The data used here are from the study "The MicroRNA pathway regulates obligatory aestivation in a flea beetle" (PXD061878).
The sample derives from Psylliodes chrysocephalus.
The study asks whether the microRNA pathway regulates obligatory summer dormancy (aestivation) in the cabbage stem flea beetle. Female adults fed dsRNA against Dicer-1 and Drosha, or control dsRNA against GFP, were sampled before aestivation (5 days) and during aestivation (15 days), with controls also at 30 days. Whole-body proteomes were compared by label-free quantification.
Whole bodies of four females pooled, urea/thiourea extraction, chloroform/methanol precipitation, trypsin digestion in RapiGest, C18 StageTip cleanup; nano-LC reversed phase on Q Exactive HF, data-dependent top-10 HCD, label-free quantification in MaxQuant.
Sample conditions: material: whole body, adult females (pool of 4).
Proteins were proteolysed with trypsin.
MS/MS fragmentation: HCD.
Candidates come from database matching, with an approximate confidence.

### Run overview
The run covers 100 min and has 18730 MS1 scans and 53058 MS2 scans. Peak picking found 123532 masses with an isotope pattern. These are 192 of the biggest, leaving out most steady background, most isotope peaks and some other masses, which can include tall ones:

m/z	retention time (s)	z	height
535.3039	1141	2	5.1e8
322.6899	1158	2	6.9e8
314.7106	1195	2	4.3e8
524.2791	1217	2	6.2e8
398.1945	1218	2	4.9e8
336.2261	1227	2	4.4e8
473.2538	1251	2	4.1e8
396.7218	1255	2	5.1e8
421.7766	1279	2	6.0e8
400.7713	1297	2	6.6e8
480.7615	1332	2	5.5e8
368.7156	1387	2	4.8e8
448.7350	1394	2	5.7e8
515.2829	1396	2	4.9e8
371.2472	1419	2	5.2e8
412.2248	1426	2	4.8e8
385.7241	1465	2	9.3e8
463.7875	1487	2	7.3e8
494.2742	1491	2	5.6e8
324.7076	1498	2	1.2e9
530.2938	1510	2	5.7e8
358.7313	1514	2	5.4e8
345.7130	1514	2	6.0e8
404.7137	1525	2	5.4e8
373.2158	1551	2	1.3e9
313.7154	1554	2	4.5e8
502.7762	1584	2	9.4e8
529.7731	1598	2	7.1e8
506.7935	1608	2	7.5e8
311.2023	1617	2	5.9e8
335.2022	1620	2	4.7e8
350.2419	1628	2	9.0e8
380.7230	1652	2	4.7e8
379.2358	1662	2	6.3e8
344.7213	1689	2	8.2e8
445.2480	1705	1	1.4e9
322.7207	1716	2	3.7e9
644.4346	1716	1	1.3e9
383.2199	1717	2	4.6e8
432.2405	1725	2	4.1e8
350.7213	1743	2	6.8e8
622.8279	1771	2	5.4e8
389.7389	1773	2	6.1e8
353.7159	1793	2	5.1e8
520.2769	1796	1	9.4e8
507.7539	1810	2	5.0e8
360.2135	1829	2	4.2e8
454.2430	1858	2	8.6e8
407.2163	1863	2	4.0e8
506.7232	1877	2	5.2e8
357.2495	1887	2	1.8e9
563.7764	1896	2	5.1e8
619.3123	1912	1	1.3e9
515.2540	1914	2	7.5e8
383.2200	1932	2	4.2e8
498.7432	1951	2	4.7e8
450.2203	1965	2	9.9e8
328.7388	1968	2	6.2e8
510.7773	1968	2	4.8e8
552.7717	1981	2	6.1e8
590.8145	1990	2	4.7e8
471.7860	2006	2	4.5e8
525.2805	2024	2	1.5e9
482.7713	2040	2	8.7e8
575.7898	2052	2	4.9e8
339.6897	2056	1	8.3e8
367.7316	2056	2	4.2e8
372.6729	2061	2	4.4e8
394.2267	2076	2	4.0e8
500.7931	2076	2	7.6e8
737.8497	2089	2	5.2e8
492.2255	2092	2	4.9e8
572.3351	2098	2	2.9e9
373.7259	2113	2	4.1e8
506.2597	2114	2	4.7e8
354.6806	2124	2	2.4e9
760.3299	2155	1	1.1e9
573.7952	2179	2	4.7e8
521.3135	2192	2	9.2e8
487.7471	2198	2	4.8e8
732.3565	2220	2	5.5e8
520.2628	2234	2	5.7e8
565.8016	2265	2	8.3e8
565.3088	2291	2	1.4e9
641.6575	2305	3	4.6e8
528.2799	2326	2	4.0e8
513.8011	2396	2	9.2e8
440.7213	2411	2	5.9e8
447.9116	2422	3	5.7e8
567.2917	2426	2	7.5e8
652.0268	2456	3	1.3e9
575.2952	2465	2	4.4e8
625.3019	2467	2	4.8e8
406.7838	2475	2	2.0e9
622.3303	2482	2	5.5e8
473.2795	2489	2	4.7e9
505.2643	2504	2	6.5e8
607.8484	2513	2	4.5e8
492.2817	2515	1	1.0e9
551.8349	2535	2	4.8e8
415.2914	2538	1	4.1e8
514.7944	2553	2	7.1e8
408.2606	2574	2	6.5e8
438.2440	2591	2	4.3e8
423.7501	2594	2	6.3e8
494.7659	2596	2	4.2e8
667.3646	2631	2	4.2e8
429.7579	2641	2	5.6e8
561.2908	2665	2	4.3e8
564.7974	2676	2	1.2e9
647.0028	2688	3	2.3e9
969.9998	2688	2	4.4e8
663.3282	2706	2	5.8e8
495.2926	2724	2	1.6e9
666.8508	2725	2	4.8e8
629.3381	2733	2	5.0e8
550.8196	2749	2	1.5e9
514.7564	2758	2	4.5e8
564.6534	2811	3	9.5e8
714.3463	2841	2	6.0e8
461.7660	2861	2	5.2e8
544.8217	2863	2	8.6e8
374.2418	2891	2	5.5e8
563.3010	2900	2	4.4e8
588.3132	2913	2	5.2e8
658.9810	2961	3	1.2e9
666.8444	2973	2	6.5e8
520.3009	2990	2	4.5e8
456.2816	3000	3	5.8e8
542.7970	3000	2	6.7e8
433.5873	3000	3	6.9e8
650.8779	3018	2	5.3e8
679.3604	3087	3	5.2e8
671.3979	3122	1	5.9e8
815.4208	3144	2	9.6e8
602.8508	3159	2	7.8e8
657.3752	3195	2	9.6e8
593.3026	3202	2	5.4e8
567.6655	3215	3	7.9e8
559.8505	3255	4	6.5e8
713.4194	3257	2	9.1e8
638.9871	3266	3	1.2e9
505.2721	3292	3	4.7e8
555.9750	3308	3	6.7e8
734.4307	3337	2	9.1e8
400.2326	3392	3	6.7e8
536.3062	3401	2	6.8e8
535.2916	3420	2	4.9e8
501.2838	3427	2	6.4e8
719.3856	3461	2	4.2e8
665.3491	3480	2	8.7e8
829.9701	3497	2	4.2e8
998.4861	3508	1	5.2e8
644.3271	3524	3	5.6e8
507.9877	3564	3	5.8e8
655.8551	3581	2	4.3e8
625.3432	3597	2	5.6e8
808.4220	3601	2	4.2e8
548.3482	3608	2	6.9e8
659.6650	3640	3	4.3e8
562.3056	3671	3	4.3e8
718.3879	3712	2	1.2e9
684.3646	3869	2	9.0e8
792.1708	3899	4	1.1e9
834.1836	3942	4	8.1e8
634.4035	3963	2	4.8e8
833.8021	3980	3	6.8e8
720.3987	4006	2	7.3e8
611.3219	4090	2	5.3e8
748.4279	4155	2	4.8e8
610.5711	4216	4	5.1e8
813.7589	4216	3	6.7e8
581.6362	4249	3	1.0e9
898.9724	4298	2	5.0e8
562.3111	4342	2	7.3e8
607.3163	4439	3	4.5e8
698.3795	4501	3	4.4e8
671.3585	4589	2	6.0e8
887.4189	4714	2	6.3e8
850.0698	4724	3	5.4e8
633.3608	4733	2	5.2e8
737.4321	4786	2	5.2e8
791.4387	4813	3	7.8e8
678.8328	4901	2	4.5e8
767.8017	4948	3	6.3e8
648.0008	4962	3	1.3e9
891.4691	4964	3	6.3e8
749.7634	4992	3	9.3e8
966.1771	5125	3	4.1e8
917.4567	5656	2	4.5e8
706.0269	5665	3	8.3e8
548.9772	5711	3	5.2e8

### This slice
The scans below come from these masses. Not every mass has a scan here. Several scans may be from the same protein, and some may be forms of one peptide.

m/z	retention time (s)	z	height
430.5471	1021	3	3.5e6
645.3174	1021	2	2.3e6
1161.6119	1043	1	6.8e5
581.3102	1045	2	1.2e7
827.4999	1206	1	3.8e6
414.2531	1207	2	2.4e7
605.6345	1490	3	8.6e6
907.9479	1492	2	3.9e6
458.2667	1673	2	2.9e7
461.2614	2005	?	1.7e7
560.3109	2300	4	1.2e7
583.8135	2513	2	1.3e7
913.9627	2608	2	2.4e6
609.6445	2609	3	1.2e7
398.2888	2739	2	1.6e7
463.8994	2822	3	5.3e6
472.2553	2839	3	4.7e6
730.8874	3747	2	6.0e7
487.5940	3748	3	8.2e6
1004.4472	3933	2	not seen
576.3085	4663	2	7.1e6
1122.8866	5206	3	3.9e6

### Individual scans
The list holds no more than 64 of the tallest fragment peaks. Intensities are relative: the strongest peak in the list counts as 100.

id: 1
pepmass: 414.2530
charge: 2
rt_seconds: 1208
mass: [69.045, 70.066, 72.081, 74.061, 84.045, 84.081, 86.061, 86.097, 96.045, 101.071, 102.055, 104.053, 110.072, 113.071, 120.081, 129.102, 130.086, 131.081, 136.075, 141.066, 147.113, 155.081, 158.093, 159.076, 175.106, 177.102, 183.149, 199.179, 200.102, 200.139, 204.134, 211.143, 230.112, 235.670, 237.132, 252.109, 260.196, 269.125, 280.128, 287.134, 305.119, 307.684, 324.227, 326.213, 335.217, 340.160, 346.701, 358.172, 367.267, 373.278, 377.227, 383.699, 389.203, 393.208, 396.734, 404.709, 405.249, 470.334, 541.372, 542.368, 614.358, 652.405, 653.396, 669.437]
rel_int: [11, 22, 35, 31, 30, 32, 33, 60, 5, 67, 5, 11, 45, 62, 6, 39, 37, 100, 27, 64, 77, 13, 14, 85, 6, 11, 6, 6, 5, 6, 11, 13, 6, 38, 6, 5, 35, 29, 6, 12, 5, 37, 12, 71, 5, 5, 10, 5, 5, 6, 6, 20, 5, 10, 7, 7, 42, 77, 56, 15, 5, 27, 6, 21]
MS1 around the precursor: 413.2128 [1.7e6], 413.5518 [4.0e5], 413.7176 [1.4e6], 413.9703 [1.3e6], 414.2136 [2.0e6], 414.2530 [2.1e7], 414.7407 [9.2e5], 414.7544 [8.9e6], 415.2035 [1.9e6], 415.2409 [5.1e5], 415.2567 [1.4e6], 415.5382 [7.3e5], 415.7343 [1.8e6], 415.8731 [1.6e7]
Ion assignments: 147.11 [y1], 260.20 [y2], 373.28 [y3], 470.33 [y4], 235.67 [y4^2], 541.37 [y5], 335.22 [y6^2], 159.08 [b2], 287.13 [b3], 358.17 [b4], 129.10 [y1-H2O], 130.09 [y1-NH3], 652.41 [y6-NH3], 377.23 [y7-NH3^2], 141.07 [b2-H2O], 269.13 [b3-H2O], 340.16 [b4-H2O], 131.08 [a2], 405.25 [parent-H2O^2], 183.15 [internal PL-CO], 200.10 [internal QA], 211.14 [internal PL], 230.11 [internal TQ], 324.23 [internal PLL], 70.07 [imm P], 74.06 [imm T], 84.05 [imm Q-NH3], 84.08 [imm K-NH3], 86.10 [imm L/I], 101.07 [imm Q]
Ranked matches: {"GTQAPLLK": "firm, 99%"}
Protein: Adenylate kinase (Ak2, A0A9P0CNT8)

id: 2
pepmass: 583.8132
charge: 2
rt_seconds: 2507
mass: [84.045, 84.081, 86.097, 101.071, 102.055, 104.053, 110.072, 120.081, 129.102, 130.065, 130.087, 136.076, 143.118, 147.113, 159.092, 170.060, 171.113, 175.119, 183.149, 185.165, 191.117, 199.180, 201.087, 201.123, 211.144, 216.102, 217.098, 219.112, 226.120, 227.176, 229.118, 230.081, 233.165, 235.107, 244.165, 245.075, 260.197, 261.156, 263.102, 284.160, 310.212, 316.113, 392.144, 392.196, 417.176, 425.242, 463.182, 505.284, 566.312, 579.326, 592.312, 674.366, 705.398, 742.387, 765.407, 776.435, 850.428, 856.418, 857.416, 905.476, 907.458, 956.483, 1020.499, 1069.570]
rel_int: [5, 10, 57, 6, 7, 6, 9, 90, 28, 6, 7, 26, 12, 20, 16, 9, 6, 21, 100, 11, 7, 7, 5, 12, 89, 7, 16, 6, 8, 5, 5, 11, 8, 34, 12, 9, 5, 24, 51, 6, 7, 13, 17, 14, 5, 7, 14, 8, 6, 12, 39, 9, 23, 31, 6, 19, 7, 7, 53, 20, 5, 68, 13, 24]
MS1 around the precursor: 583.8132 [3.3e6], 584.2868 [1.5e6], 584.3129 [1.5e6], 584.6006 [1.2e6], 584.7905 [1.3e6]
Ion assignments: 175.12 [y1], 579.33 [y4], 742.39 [y5], 857.42 [y6], 956.48 [y7], 1069.57 [y8], 211.14 [b2], 310.21 [b3], 425.24 [b4], 183.15 [a2], 84.05 [imm Q-NH3], 86.10 [imm L/I], 101.07 [imm Q], 136.08 [imm Y]
Ranked matches: {"PLVDYYQIR": "firm, 99%"}
Protein: Adenylate kinase (Ak2, A0A9P0CNT8)

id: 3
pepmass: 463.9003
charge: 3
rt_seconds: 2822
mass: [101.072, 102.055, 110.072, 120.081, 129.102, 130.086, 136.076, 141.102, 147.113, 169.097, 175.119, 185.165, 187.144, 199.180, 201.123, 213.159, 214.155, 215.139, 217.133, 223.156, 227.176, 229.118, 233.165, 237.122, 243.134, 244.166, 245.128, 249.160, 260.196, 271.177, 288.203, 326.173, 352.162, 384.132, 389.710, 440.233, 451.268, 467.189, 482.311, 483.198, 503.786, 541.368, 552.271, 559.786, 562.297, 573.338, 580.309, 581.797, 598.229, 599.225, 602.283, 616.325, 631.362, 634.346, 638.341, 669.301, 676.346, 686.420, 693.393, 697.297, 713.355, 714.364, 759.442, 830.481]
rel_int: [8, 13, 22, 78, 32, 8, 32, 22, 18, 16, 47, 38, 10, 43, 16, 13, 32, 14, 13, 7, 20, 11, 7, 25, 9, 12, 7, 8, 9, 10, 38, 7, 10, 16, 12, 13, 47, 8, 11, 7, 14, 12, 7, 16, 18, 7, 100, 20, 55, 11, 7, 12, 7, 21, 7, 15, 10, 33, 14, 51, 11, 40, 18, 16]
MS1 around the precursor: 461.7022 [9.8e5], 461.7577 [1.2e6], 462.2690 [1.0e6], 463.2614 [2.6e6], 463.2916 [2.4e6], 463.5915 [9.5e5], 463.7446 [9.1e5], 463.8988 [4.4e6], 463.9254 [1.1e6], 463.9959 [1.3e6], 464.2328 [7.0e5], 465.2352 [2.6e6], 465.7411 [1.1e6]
Ion assignments: 175.12 [y1], 288.20 [y2], 451.27 [y3], 580.31 [y4], 693.39 [y5], 503.79 [y8^2], 384.13 [b3], 483.20 [b4], 598.23 [b5], 697.30 [b6], 271.18 [y2-NH3], 562.30 [y4-H2O], 669.30 [a6], 352.16 [internal DHV], 467.19 [internal DHVD], 102.06 [imm E], 110.07 [imm H], 136.08 [imm Y]
Ranked matches: {"MDHVDVIEYLR": "firm, 99%"}
Protein: Ankyrin repeat protein (PSYICH_LOCUS1982, A0A9P0CG26)

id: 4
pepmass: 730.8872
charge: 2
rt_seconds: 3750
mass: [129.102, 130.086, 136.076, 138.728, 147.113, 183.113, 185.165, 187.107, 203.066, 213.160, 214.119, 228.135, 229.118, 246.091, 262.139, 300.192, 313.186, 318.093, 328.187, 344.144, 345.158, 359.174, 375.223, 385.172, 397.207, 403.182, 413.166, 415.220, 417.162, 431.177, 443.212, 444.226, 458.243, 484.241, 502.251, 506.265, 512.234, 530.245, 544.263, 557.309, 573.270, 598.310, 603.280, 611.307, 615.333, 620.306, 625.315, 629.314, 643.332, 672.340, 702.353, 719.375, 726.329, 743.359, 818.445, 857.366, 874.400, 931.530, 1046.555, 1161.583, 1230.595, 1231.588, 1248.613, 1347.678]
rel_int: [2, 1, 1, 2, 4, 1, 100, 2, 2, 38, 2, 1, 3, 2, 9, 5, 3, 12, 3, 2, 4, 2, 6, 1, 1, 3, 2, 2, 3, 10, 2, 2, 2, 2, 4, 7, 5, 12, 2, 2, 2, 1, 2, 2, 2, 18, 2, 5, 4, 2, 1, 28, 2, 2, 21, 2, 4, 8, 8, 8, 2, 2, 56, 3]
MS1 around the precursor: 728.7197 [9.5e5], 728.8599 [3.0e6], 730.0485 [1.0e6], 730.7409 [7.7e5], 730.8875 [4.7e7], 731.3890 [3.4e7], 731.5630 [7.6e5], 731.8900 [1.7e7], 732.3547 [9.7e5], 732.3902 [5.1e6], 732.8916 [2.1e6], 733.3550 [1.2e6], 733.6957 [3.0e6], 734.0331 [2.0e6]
Ion assignments: 147.11 [y1], 262.14 [y2], 375.22 [y3], 506.27 [y4], 620.31 [y5], 719.38 [y6], 818.45 [y7], 931.53 [y8], 1046.56 [y9], 1161.58 [y10], 1248.61 [y11], 1347.68 [y12], 213.16 [b2], 300.19 [b3], 415.22 [b4], 530.25 [b5], 643.33 [b6], 129.10 [y1-H2O], 130.09 [y1-NH3], 603.28 [y5-NH3], 702.35 [y6-NH3], 1230.60 [y11-H2O], 1231.59 [y11-NH3], 397.21 [b4-H2O], 512.23 [b5-H2O], 625.32 [b6-H2O], 185.17 [a2], 502.25 [a5], 615.33 [a6], 187.11 [internal VS], 203.07 [internal SD], 214.12 [internal VN], 229.12 [internal DL], 246.09 [internal NM], 313.19 [internal VVN], 318.09 [internal SDD], 328.19 [internal DLV], 344.14 [internal DDL], 345.16 [internal VNM], 359.17 [internal NMI], 417.16 [internal VSDD], 431.18 [internal SDDL], 443.21 [internal DDLV], 444.23 [internal VVNM], 458.24 [internal VNMI]
Ranked matches: {"LVSDDLVVNMIDK": "firm, 99%"}
Protein: Adenylate kinase (Ak2, A0A9P0CNT8)

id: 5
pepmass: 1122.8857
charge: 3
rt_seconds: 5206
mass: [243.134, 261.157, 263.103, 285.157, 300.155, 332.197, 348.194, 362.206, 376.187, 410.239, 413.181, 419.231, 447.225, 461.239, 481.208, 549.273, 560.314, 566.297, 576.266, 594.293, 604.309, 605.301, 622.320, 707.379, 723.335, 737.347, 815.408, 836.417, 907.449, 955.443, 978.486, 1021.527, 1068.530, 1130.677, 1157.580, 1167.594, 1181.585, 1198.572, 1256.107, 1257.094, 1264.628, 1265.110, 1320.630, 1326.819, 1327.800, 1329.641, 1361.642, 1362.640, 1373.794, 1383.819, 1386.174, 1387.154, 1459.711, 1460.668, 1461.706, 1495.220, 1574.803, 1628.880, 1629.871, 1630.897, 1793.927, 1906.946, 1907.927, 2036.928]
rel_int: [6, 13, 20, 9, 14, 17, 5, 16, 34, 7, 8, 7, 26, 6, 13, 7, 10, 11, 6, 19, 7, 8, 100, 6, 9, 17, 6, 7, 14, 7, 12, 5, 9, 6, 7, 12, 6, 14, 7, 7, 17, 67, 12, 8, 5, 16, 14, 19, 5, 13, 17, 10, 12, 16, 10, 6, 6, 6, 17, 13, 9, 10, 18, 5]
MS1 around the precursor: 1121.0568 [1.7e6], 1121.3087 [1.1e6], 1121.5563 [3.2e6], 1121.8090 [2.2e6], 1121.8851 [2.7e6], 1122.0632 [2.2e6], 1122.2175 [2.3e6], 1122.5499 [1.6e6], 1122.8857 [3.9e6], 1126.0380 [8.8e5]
Ion assignments: 261.16 [y2], 362.21 [y3], 622.32 [y5], 737.35 [y6], 907.45 [y8], 978.49 [y9], 1198.57 [y11], 1361.64 [y12], 1265.11 [y22^2], 1329.64 [y23^2], 1386.17 [y24^2], 1459.71 [y25^2], 1495.22 [y26^2], 263.10 [b2], 376.19 [b3], 447.23 [b4], 594.29 [b5], 707.38 [b6], 836.42 [b7], 604.31 [y5-H2O], 605.30 [y5-NH3], 1256.11 [y22-H2O^2], 1320.63 [y23-H2O^2], 348.19 [a3], 419.23 [a4], 566.30 [a5], 243.13 [internal LE], 300.16 [internal DIA], 332.20 [internal IAF], 461.24 [internal AFLE], 1362.64 [y12 iso1]
Ranked matches: {"FDIAFLEPALQ[+0.9840]FC[+57.0215]THLVYGYAGIDPYTNK picked at isotope +2": "good, 90%"}
Protein: GH18 domain-containing protein (PSYICH_LOCUS14918, A0A9P0D5I4)

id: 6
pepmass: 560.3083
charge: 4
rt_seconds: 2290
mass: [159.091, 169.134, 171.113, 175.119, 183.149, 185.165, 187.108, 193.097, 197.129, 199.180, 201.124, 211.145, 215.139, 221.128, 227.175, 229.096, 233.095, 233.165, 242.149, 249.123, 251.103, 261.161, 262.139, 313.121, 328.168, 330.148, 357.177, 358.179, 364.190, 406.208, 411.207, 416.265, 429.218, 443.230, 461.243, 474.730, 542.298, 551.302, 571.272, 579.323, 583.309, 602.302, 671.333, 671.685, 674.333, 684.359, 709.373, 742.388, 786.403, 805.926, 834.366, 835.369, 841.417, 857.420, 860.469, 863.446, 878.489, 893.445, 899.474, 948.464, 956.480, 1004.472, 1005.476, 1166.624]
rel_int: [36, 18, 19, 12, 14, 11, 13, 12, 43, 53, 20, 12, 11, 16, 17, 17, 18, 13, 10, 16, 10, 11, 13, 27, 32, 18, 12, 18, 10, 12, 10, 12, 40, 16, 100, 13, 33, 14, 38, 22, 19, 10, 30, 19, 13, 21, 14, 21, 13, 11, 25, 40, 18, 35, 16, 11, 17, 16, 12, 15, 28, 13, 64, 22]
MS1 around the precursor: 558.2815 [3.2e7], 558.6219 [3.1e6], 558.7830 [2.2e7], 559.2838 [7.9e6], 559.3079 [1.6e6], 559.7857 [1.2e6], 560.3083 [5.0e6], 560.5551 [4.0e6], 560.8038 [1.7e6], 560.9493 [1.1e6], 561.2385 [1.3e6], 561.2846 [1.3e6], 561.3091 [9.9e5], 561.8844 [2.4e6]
Relative to scan 2, this peptide measures about 1071.59 Da heavier. The peaks in common include that scan's y1, y4, y5, y6 and y7.
Ion assignments: 175.12 [y1], 416.27 [y3], 579.32 [y4], 742.39 [y5], 857.42 [y6], 429.22 [y6^2], 956.48 [y7], 1166.62 [y9], 805.93 [y13^2], 583.31 [y14^3], 671.33 [y16^3], 227.18 [b2], 199.18 [a2]
Ranked matches: {"LLTYHSQTKPLVDYYQIR": "good, 90%"}
Protein: Adenylate kinase (Ak2, A0A9P0CNT8)

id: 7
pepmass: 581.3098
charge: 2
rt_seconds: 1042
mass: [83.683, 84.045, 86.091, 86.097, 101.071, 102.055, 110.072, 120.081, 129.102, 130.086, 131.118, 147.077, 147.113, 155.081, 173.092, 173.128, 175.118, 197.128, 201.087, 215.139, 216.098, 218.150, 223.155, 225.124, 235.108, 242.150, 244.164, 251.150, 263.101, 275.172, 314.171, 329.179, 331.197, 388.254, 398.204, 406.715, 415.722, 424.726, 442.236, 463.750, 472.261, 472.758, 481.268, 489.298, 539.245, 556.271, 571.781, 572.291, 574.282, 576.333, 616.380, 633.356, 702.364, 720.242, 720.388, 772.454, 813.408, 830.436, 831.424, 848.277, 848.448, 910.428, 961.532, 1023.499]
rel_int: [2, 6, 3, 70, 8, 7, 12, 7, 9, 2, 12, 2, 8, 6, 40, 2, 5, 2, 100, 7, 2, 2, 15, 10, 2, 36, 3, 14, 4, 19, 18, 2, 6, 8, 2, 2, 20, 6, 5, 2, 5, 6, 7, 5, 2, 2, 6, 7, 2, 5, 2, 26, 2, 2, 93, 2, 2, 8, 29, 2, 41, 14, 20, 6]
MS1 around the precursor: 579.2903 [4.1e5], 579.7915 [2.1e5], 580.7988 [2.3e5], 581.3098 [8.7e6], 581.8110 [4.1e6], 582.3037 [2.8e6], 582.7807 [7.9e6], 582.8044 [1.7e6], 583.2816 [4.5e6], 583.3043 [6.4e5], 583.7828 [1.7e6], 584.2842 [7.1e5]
Ion assignments: 147.11 [y1], 218.15 [y2], 275.17 [y3], 388.25 [y4], 489.30 [y5], 576.33 [y6], 633.36 [y7], 720.39 [y8], 848.45 [y9], 424.73 [y9^2], 961.53 [y10], 481.27 [y10^2], 201.09 [b2], 314.17 [b3], 129.10 [y1-H2O], 130.09 [y1-NH3], 830.44 [y9-H2O], 831.42 [y9-NH3], 415.72 [y9-H2O^2], 472.26 [y10-H2O^2], 472.76 [y10-NH3^2], 173.09 [a2], 197.13 [internal TL-H2O], 215.14 [internal TL], 216.10 [internal QS], 242.15 [internal IQ], 329.18 [internal IQS], 84.05 [imm E-H2O], 86.10 [imm L/I], 101.07 [imm Q], 102.06 [imm E]
Ranked matches: {"AEIQSGSTLGAK": "firm, 99%"}
Protein: Adenylate kinase (Ak2, A0A9P0CNT8)

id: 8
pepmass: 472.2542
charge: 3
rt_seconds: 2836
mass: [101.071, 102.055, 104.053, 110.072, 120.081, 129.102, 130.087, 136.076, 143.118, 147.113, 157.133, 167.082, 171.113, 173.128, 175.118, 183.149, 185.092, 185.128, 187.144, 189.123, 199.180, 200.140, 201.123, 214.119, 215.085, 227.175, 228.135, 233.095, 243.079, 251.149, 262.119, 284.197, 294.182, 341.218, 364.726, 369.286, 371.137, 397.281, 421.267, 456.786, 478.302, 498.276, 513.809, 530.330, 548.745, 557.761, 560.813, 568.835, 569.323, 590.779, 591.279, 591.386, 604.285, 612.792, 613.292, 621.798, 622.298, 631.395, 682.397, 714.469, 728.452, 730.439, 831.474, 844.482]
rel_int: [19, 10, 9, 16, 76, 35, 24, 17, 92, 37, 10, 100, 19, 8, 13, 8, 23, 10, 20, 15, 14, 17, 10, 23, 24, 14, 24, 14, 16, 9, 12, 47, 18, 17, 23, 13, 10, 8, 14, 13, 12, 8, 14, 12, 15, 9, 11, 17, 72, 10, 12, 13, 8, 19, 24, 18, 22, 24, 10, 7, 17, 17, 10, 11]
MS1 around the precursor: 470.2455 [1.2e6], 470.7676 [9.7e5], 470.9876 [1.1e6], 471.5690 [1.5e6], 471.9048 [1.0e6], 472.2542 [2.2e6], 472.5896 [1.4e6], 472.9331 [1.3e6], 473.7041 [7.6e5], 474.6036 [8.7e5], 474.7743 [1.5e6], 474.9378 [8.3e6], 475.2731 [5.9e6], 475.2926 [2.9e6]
Ion assignments: 147.11 [y1], 294.18 [y2], 478.30 [y4], 591.39 [y5], 728.45 [y6], 364.73 [y6^2], 421.27 [y7^2], 456.79 [y8^2], 513.81 [y9^2], 129.10 [y1-H2O], 130.09 [y1-NH3], 569.32 [y10-NH3^2], 243.08 [b2-H2O], 371.14 [b3-H2O], 102.06 [a1], 233.10 [a2], 101.07 [imm Q], 104.05 [imm M], 110.07 [imm H], 120.08 [imm F]
Ranked matches: {"EMQNALHILAFK": "firm, 99%"}
Protein: Ankyrin repeat protein (PSYICH_LOCUS1982, A0A9P0CG26)

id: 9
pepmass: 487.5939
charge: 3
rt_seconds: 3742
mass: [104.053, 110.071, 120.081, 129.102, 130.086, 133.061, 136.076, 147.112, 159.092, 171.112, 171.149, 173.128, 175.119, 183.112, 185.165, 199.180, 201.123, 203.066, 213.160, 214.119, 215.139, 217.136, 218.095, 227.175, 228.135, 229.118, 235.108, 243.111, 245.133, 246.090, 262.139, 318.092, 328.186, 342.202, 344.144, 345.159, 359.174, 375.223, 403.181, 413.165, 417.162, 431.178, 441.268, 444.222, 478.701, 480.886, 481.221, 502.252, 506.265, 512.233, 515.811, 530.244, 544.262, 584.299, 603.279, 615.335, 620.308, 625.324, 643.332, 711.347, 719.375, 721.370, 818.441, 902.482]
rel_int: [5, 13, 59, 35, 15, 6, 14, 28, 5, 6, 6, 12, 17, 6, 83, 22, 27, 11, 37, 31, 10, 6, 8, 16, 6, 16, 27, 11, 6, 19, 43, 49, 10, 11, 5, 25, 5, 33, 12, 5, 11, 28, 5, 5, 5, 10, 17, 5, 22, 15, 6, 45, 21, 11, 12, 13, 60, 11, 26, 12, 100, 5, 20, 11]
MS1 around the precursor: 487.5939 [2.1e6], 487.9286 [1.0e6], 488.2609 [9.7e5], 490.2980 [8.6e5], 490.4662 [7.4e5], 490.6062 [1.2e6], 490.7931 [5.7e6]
The same neutral mass as scan 4, in a different charge state and at about the same time. Shared peaks include that scan's b6, y1, y2, y3, y4, y5, y6 and y7.
Ion assignments: 147.11 [y1], 262.14 [y2], 375.22 [y3], 506.27 [y4], 620.31 [y5], 719.38 [y6], 818.44 [y7], 213.16 [b2], 530.24 [b5], 643.33 [b6], 129.10 [y1-H2O], 130.09 [y1-NH3], 603.28 [y5-NH3], 512.23 [b5-H2O], 625.32 [b6-H2O], 185.17 [a2], 502.25 [a5], 615.34 [a6], 201.12 [internal DL-CO], 203.07 [internal SD], 214.12 [internal VN], 217.14 [internal MI-CO], 218.10 [internal NM-CO], 229.12 [internal DL], 245.13 [internal MI], 246.09 [internal NM], 318.09 [internal SDD], 328.19 [internal DLV], 344.14 [internal DDL], 345.16 [internal VNM], 359.17 [internal NMI], 417.16 [internal VSDD], 431.18 [internal SDDL], 104.05 [imm M]
Ranked matches: {"LVSDDLVVNMIDK": "firm, 99%"}
Protein: Adenylate kinase (Ak2, A0A9P0CNT8)

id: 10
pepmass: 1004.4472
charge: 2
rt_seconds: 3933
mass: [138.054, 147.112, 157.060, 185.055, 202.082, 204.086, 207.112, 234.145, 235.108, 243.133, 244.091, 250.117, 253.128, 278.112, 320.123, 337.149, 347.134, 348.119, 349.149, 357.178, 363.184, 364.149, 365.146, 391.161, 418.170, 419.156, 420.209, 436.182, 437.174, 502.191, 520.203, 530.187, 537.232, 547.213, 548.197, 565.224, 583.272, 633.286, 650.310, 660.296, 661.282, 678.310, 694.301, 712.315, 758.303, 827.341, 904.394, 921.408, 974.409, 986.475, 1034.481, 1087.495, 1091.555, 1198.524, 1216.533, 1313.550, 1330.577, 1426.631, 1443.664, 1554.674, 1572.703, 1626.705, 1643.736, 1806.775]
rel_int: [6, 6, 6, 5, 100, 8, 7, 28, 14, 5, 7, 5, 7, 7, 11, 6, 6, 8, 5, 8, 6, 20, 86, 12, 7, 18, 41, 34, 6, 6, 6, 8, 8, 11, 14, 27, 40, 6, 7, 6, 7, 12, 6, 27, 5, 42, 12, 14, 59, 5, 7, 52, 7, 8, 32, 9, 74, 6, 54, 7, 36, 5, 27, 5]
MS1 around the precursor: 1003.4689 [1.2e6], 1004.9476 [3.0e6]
Ion assignments: 147.11 [y1], 234.15 [y2], 363.18 [y3], 420.21 [y4], 583.27 [y5], 712.32 [y6], 827.34 [y7], 974.41 [y8], 1087.50 [y9], 1216.53 [y10], 1330.58 [y11], 1443.66 [y12], 1572.70 [y13], 1643.74 [y14], 202.08 [b2], 365.15 [b3], 436.18 [b4], 565.22 [b5], 678.31 [b6], 1034.48 [b9], 694.30 [y6-H2O], 1198.52 [y10-H2O], 1313.55 [y11-NH3], 1426.63 [y12-NH3], 1626.71 [y14-NH3], 185.06 [b2-NH3], 347.13 [b3-H2O], 348.12 [b3-NH3], 418.17 [b4-H2O], 419.16 [b4-NH3], 547.21 [b5-H2O], 548.20 [b5-NH3], 660.30 [b6-H2O], 661.28 [b6-NH3], 337.15 [a3], 537.23 [a5], 650.31 [a6], 207.11 [internal YA-CO], 235.11 [internal YA], 243.13 [internal EL], 244.09 [internal NE], 250.12 [internal NY-CO], 278.11 [internal NY], 349.15 [internal NYA], 357.18 [internal ELN], 364.15 [internal YAE]
Ranked matches: {"SNYAELNELFDEYGESK": "firm, 99%"}
Protein: Glutathione peroxidase (PSYICH_LOCUS2351, A0A9P0CJH2)

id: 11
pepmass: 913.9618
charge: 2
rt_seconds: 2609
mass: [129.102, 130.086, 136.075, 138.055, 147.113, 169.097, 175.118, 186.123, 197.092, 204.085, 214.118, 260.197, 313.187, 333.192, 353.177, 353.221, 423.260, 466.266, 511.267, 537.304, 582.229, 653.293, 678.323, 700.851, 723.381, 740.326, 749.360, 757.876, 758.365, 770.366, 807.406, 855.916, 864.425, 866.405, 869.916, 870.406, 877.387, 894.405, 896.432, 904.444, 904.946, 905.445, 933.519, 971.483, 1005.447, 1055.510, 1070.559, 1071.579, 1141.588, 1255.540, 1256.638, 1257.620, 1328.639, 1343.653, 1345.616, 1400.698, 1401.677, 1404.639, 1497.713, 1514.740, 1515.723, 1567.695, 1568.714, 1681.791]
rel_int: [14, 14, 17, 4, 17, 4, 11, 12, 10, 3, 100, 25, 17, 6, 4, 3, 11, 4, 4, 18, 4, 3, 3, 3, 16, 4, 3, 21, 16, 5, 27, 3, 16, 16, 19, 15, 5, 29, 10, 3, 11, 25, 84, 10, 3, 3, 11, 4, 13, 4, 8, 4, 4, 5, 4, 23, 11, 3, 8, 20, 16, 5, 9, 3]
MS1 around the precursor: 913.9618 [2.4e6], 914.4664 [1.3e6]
Ion assignments: 147.11 [y1], 260.20 [y2], 423.26 [y3], 537.30 [y4], 723.38 [y5], 933.52 [y7], 1256.64 [y10], 1400.70 [y12], 700.85 [y12^2], 1514.74 [y13], 757.88 [y13^2], 807.41 [y14^2], 864.43 [y15^2], 214.12 [b2], 313.19 [b3], 894.41 [b9], 129.10 [y1-H2O], 130.09 [y1-NH3], 1497.71 [y13-NH3], 749.36 [y13-NH3^2], 855.92 [y15-NH3^2], 197.09 [b2-NH3], 740.33 [b8-NH3], 877.39 [b9-NH3], 186.12 [a2], 866.41 [a9], 904.95 [parent-H2O^2], 905.45 [parent-NH3^2], 511.27 [internal PLWN], 136.08 [imm Y]
Ranked matches: {"VNVNGSDAHPLWNYLK": "firm, 99%"}
Protein: Glutathione peroxidase (PSYICH_LOCUS2351, A0A9P0CJH2)

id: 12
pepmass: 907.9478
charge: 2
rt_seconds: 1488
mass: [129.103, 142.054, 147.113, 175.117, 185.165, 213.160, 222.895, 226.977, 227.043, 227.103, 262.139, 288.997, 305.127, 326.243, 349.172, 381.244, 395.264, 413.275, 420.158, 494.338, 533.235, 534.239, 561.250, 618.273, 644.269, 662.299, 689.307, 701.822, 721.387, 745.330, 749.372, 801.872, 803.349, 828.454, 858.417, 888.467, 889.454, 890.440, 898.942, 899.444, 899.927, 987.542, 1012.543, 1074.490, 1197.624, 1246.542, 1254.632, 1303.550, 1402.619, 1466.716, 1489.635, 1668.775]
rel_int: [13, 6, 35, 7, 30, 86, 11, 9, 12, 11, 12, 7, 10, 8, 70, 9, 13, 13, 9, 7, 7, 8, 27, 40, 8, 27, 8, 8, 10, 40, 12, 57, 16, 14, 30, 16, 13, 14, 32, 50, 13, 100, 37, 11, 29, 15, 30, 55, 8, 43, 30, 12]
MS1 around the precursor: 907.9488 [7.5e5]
Ion assignments: 147.11 [y1], 262.14 [y2], 349.17 [y3], 561.25 [y5], 618.27 [y6], 689.31 [y7], 803.35 [y8], 1074.49 [y10], 1246.54 [y12], 1303.55 [y13], 1402.62 [y14], 701.82 [y14^2], 1489.64 [y15], 745.33 [y15^2], 801.87 [y16^2], 858.42 [y17^2], 213.16 [b2], 326.24 [b3], 413.28 [b4], 1012.54 [b10], 1197.62 [b12], 1254.63 [b13], 1466.72 [b15], 1668.78 [b17], 129.10 [y1-H2O], 395.26 [b4-H2O], 494.34 [b5-H2O], 185.17 [a2], 898.94 [parent-H2O^2], 899.44 [parent-NH3^2]
Ranked matches: {"VLLSVGGDRDNAGPDSDK": "firm, 99%"}
Protein: GH18 domain-containing protein (PSYICH_LOCUS14918, A0A9P0D5I4)

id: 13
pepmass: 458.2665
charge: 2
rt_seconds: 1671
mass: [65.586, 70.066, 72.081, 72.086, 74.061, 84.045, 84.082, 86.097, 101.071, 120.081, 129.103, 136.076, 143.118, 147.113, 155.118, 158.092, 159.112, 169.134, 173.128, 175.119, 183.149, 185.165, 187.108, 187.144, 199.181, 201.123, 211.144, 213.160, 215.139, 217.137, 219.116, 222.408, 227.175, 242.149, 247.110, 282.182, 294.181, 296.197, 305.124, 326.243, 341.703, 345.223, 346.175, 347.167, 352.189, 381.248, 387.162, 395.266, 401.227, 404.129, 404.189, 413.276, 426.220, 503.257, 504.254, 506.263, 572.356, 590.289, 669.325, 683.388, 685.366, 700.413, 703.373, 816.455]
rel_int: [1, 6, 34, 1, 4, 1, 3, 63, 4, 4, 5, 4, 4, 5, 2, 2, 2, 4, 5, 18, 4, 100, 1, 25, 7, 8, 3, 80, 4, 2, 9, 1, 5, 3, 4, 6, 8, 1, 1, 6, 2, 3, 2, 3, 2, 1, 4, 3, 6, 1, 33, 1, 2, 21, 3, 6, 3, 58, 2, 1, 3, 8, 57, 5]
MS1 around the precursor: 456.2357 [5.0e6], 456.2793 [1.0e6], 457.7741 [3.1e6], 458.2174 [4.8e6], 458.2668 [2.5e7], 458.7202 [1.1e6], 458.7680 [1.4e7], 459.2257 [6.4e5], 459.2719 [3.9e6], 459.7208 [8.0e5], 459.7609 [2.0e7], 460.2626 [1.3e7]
Compared with scan 12, this peptide measures about 899.36 Da lighter. Shared peaks include scan 12's b2, b3 and b4. Moved by the same mass, divided by the ion's charge: scan 12's y13 to 404.19 (y4 here), y14 to 503.26 (y5 here), y16^2 to 352.19 (y7^2 here).
Ion assignments: 175.12 [y1], 347.17 [y3], 404.19 [y4], 503.26 [y5], 590.29 [y6], 703.37 [y7], 352.19 [y7^2], 816.46 [y8], 213.16 [b2], 326.24 [b3], 413.28 [b4], 158.09 [y1-NH3], 387.16 [y4-NH3], 685.37 [y7-H2O], 395.27 [b4-H2O], 185.17 [a2], 159.11 [internal SV-CO], 173.13 [internal LS-CO], 187.11 [internal SV], 199.18 [internal LL-CO], 201.12 [internal LS], 227.18 [internal LL], 72.08 [imm V], 86.10 [imm L/I]
Ranked matches: {"VLLSVGGDR": "firm, 99%"}
Protein: GH18 domain-containing protein (PSYICH_LOCUS14918, A0A9P0D5I4)

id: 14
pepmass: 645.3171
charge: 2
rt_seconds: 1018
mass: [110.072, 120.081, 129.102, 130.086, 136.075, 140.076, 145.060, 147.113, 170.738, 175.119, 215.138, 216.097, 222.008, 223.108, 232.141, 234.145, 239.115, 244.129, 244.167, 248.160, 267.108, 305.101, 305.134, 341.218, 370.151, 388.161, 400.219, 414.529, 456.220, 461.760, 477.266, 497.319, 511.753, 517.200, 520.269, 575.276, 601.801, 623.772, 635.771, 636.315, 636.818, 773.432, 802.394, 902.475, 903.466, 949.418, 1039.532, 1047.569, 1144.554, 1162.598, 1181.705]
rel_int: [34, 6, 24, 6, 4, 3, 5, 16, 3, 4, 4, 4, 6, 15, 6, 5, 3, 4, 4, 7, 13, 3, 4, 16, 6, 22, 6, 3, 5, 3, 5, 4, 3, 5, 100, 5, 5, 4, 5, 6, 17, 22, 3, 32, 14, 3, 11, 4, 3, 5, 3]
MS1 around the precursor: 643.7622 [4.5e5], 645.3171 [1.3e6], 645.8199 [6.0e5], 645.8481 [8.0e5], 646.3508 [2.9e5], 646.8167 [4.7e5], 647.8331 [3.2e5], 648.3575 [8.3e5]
Ion assignments: 147.11 [y1], 244.17 [y2], 341.22 [y3], 497.32 [y4], 773.43 [y6], 902.48 [y7], 1039.53 [y8], 520.27 [y8^2], 601.80 [y9^2], 388.16 [b3], 517.20 [b4], 949.42 [b7], 129.10 [y1-H2O], 130.09 [y1-NH3], 511.75 [y8-NH3^2], 370.15 [b3-H2O], 223.11 [a2], 636.32 [parent-H2O^2], 239.12 [internal HE-CO], 267.11 [internal HE], 110.07 [imm H], 120.08 [imm F], 136.08 [imm Y]
Ranked matches: {"SYHEEFRPPK": "firm, 99%"}
Protein: Adenylate kinase (Ak2, A0A9P0CNT8)

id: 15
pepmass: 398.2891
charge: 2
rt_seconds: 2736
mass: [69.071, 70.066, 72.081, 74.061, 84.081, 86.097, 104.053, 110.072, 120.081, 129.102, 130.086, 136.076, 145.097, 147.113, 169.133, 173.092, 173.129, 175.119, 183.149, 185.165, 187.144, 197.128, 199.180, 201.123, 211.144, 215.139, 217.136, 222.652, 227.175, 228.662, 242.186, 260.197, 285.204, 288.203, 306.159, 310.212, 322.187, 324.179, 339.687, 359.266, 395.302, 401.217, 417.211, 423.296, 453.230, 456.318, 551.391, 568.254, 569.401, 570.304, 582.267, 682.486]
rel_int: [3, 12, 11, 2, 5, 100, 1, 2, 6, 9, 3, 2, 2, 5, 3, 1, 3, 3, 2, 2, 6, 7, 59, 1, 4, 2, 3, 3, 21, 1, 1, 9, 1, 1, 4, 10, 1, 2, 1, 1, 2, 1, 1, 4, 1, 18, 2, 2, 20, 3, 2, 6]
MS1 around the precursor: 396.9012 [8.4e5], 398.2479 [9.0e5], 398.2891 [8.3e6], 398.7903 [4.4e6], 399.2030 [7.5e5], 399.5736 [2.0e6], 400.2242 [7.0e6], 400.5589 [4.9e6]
Ion assignments: 147.11 [y1], 260.20 [y2], 359.27 [y3], 456.32 [y4], 228.66 [y4^2], 569.40 [y5], 285.20 [y5^2], 682.49 [y6], 227.18 [b2], 129.10 [y1-H2O], 130.09 [y1-NH3], 242.19 [y2-H2O], 199.18 [a2], 169.13 [internal PV-CO], 183.15 [internal LP-CO], 197.13 [internal PV], 211.14 [internal LP], 310.21 [internal LPV], 423.30 [internal ILPV], 70.07 [imm P], 72.08 [imm V], 84.08 [imm K-NH3], 86.10 [imm L/I]
Ranked matches: {"IILPVIK": "firm, 99%"}
Protein: Ankyrin repeat protein (PSYICH_LOCUS1982, A0A9P0CG26)

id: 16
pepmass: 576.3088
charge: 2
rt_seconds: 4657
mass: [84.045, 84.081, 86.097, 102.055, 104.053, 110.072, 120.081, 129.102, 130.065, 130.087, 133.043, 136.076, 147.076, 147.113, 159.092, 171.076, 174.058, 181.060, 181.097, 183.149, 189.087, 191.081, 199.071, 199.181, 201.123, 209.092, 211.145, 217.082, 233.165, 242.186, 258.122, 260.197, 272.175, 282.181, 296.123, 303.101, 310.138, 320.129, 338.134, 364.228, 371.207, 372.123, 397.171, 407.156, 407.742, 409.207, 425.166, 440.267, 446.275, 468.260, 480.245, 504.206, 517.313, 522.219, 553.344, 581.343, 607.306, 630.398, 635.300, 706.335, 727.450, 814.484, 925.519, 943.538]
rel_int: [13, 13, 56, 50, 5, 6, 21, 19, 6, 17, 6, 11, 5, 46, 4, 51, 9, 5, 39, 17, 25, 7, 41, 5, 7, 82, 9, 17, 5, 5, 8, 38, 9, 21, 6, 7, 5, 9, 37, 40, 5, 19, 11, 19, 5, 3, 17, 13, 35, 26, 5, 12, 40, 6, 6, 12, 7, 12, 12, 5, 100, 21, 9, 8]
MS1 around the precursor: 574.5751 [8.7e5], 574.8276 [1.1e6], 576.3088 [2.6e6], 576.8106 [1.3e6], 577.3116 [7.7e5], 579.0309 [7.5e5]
Ion assignments: 147.11 [y1], 260.20 [y2], 446.28 [y3], 517.31 [y4], 630.40 [y5], 727.45 [y6], 364.23 [y6^2], 814.48 [y7], 407.74 [y7^2], 209.09 [b2], 338.13 [b3], 425.17 [b4], 522.22 [b5], 635.30 [b6], 706.34 [b7], 129.10 [y1-H2O], 130.09 [y1-NH3], 242.19 [y2-H2O], 925.52 [y8-H2O], 191.08 [b2-H2O], 407.16 [b4-H2O], 504.21 [b5-H2O], 84.05 [a1], 181.10 [a2], 310.14 [a3], 397.17 [a4], 607.31 [a6], 183.15 [internal PL-CO], 189.09 [internal ES-CO], 199.07 [internal ES-H2O], 211.15 [internal PL], 217.08 [internal ES], 258.12 [internal AW], 282.18 [internal PLA], 371.21 [internal LAW], 468.26 [internal PLAW], 581.34 [internal PLAWI], 84.08 [imm K-NH3], 86.10 [imm L/I], 102.06 [imm E], 159.09 [imm W]
Ranked matches: {"[-17.0265]-QPESPLAWIK": "firm, 99%"}
Protein: MARVEL domain-containing protein (PSYICH_LOCUS15511, A0A9P0DAA4)

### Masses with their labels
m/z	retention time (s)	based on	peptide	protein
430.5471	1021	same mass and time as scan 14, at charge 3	SYHEEFRPPK	Ak2
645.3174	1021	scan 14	SYHEEFRPPK	Ak2
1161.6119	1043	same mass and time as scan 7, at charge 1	AEIQSGSTLGAK	Ak2
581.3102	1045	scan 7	AEIQSGSTLGAK	Ak2
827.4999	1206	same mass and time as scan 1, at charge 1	GTQAPLLK	Ak2
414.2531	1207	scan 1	GTQAPLLK	Ak2
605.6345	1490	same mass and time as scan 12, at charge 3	VLLSVGGDRDNAGPDSDK	GH18 domain-containing protein (A0A9P0D5I4)
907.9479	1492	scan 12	VLLSVGGDRDNAGPDSDK	GH18 domain-containing protein (A0A9P0D5I4)
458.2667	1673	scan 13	VLLSVGGDR	GH18 domain-containing protein (A0A9P0D5I4)
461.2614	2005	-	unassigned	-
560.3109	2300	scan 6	LLTYHSQTKPLVDYYQIR	Ak2
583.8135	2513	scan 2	PLVDYYQIR	Ak2
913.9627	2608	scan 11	VNVNGSDAHPLWNYLK	Glutathione peroxidase (A0A9P0CJH2)
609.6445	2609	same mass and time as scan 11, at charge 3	VNVNGSDAHPLWNYLK	Glutathione peroxidase (A0A9P0CJH2)
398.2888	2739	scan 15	IILPVIK	Ankyrin repeat protein (A0A9P0CG26)
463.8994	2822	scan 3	MDHVDVIEYLR	Ankyrin repeat protein (A0A9P0CG26)
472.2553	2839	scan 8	EMQNALHILAFK	Ankyrin repeat protein (A0A9P0CG26)
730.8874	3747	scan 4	LVSDDLVVNMIDK	Ak2
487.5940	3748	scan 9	LVSDDLVVNMIDK	Ak2
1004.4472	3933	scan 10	SNYAELNELFDEYGESK	Glutathione peroxidase (A0A9P0CJH2)
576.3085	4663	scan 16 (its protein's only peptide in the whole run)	[-17.0265]-QPESPLAWIK	MARVEL domain-containing protein (A0A9P0DAA4) (rests on one peptide)
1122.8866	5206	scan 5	FDIAFLEPALQ[+0.9840]FC[+57.0215]THLVYGYAGIDPYTNK picked at isotope +2	GH18 domain-containing protein (A0A9P0D5I4)

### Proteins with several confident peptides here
- Scans 1, 2, 4, 6, 7, 9 and 14: 6 peptides of Adenylate kinase (Ak2, A0A9P0CNT8). These scans cover residues 35-42, 58-69, 79-91, 157-166 and 193-210 of its 244 residues.
- Scans 3, 8 and 15: 3 peptides of Ankyrin repeat protein (PSYICH_LOCUS1982, A0A9P0CG26). These scans cover residues 28-34, 78-89 and 124-134 of its 306 residues.
- Scans 5, 12 and 13: 3 peptides of GH18 domain-containing protein (PSYICH_LOCUS14918, A0A9P0D5I4). These scans cover residues 72-100 and 130-147 of its 484 residues.
- Scans 10 and 11: 2 peptides of Glutathione peroxidase (PSYICH_LOCUS2351, A0A9P0CJH2). These scans cover residues 79-95 and 135-150 of its 197 residues.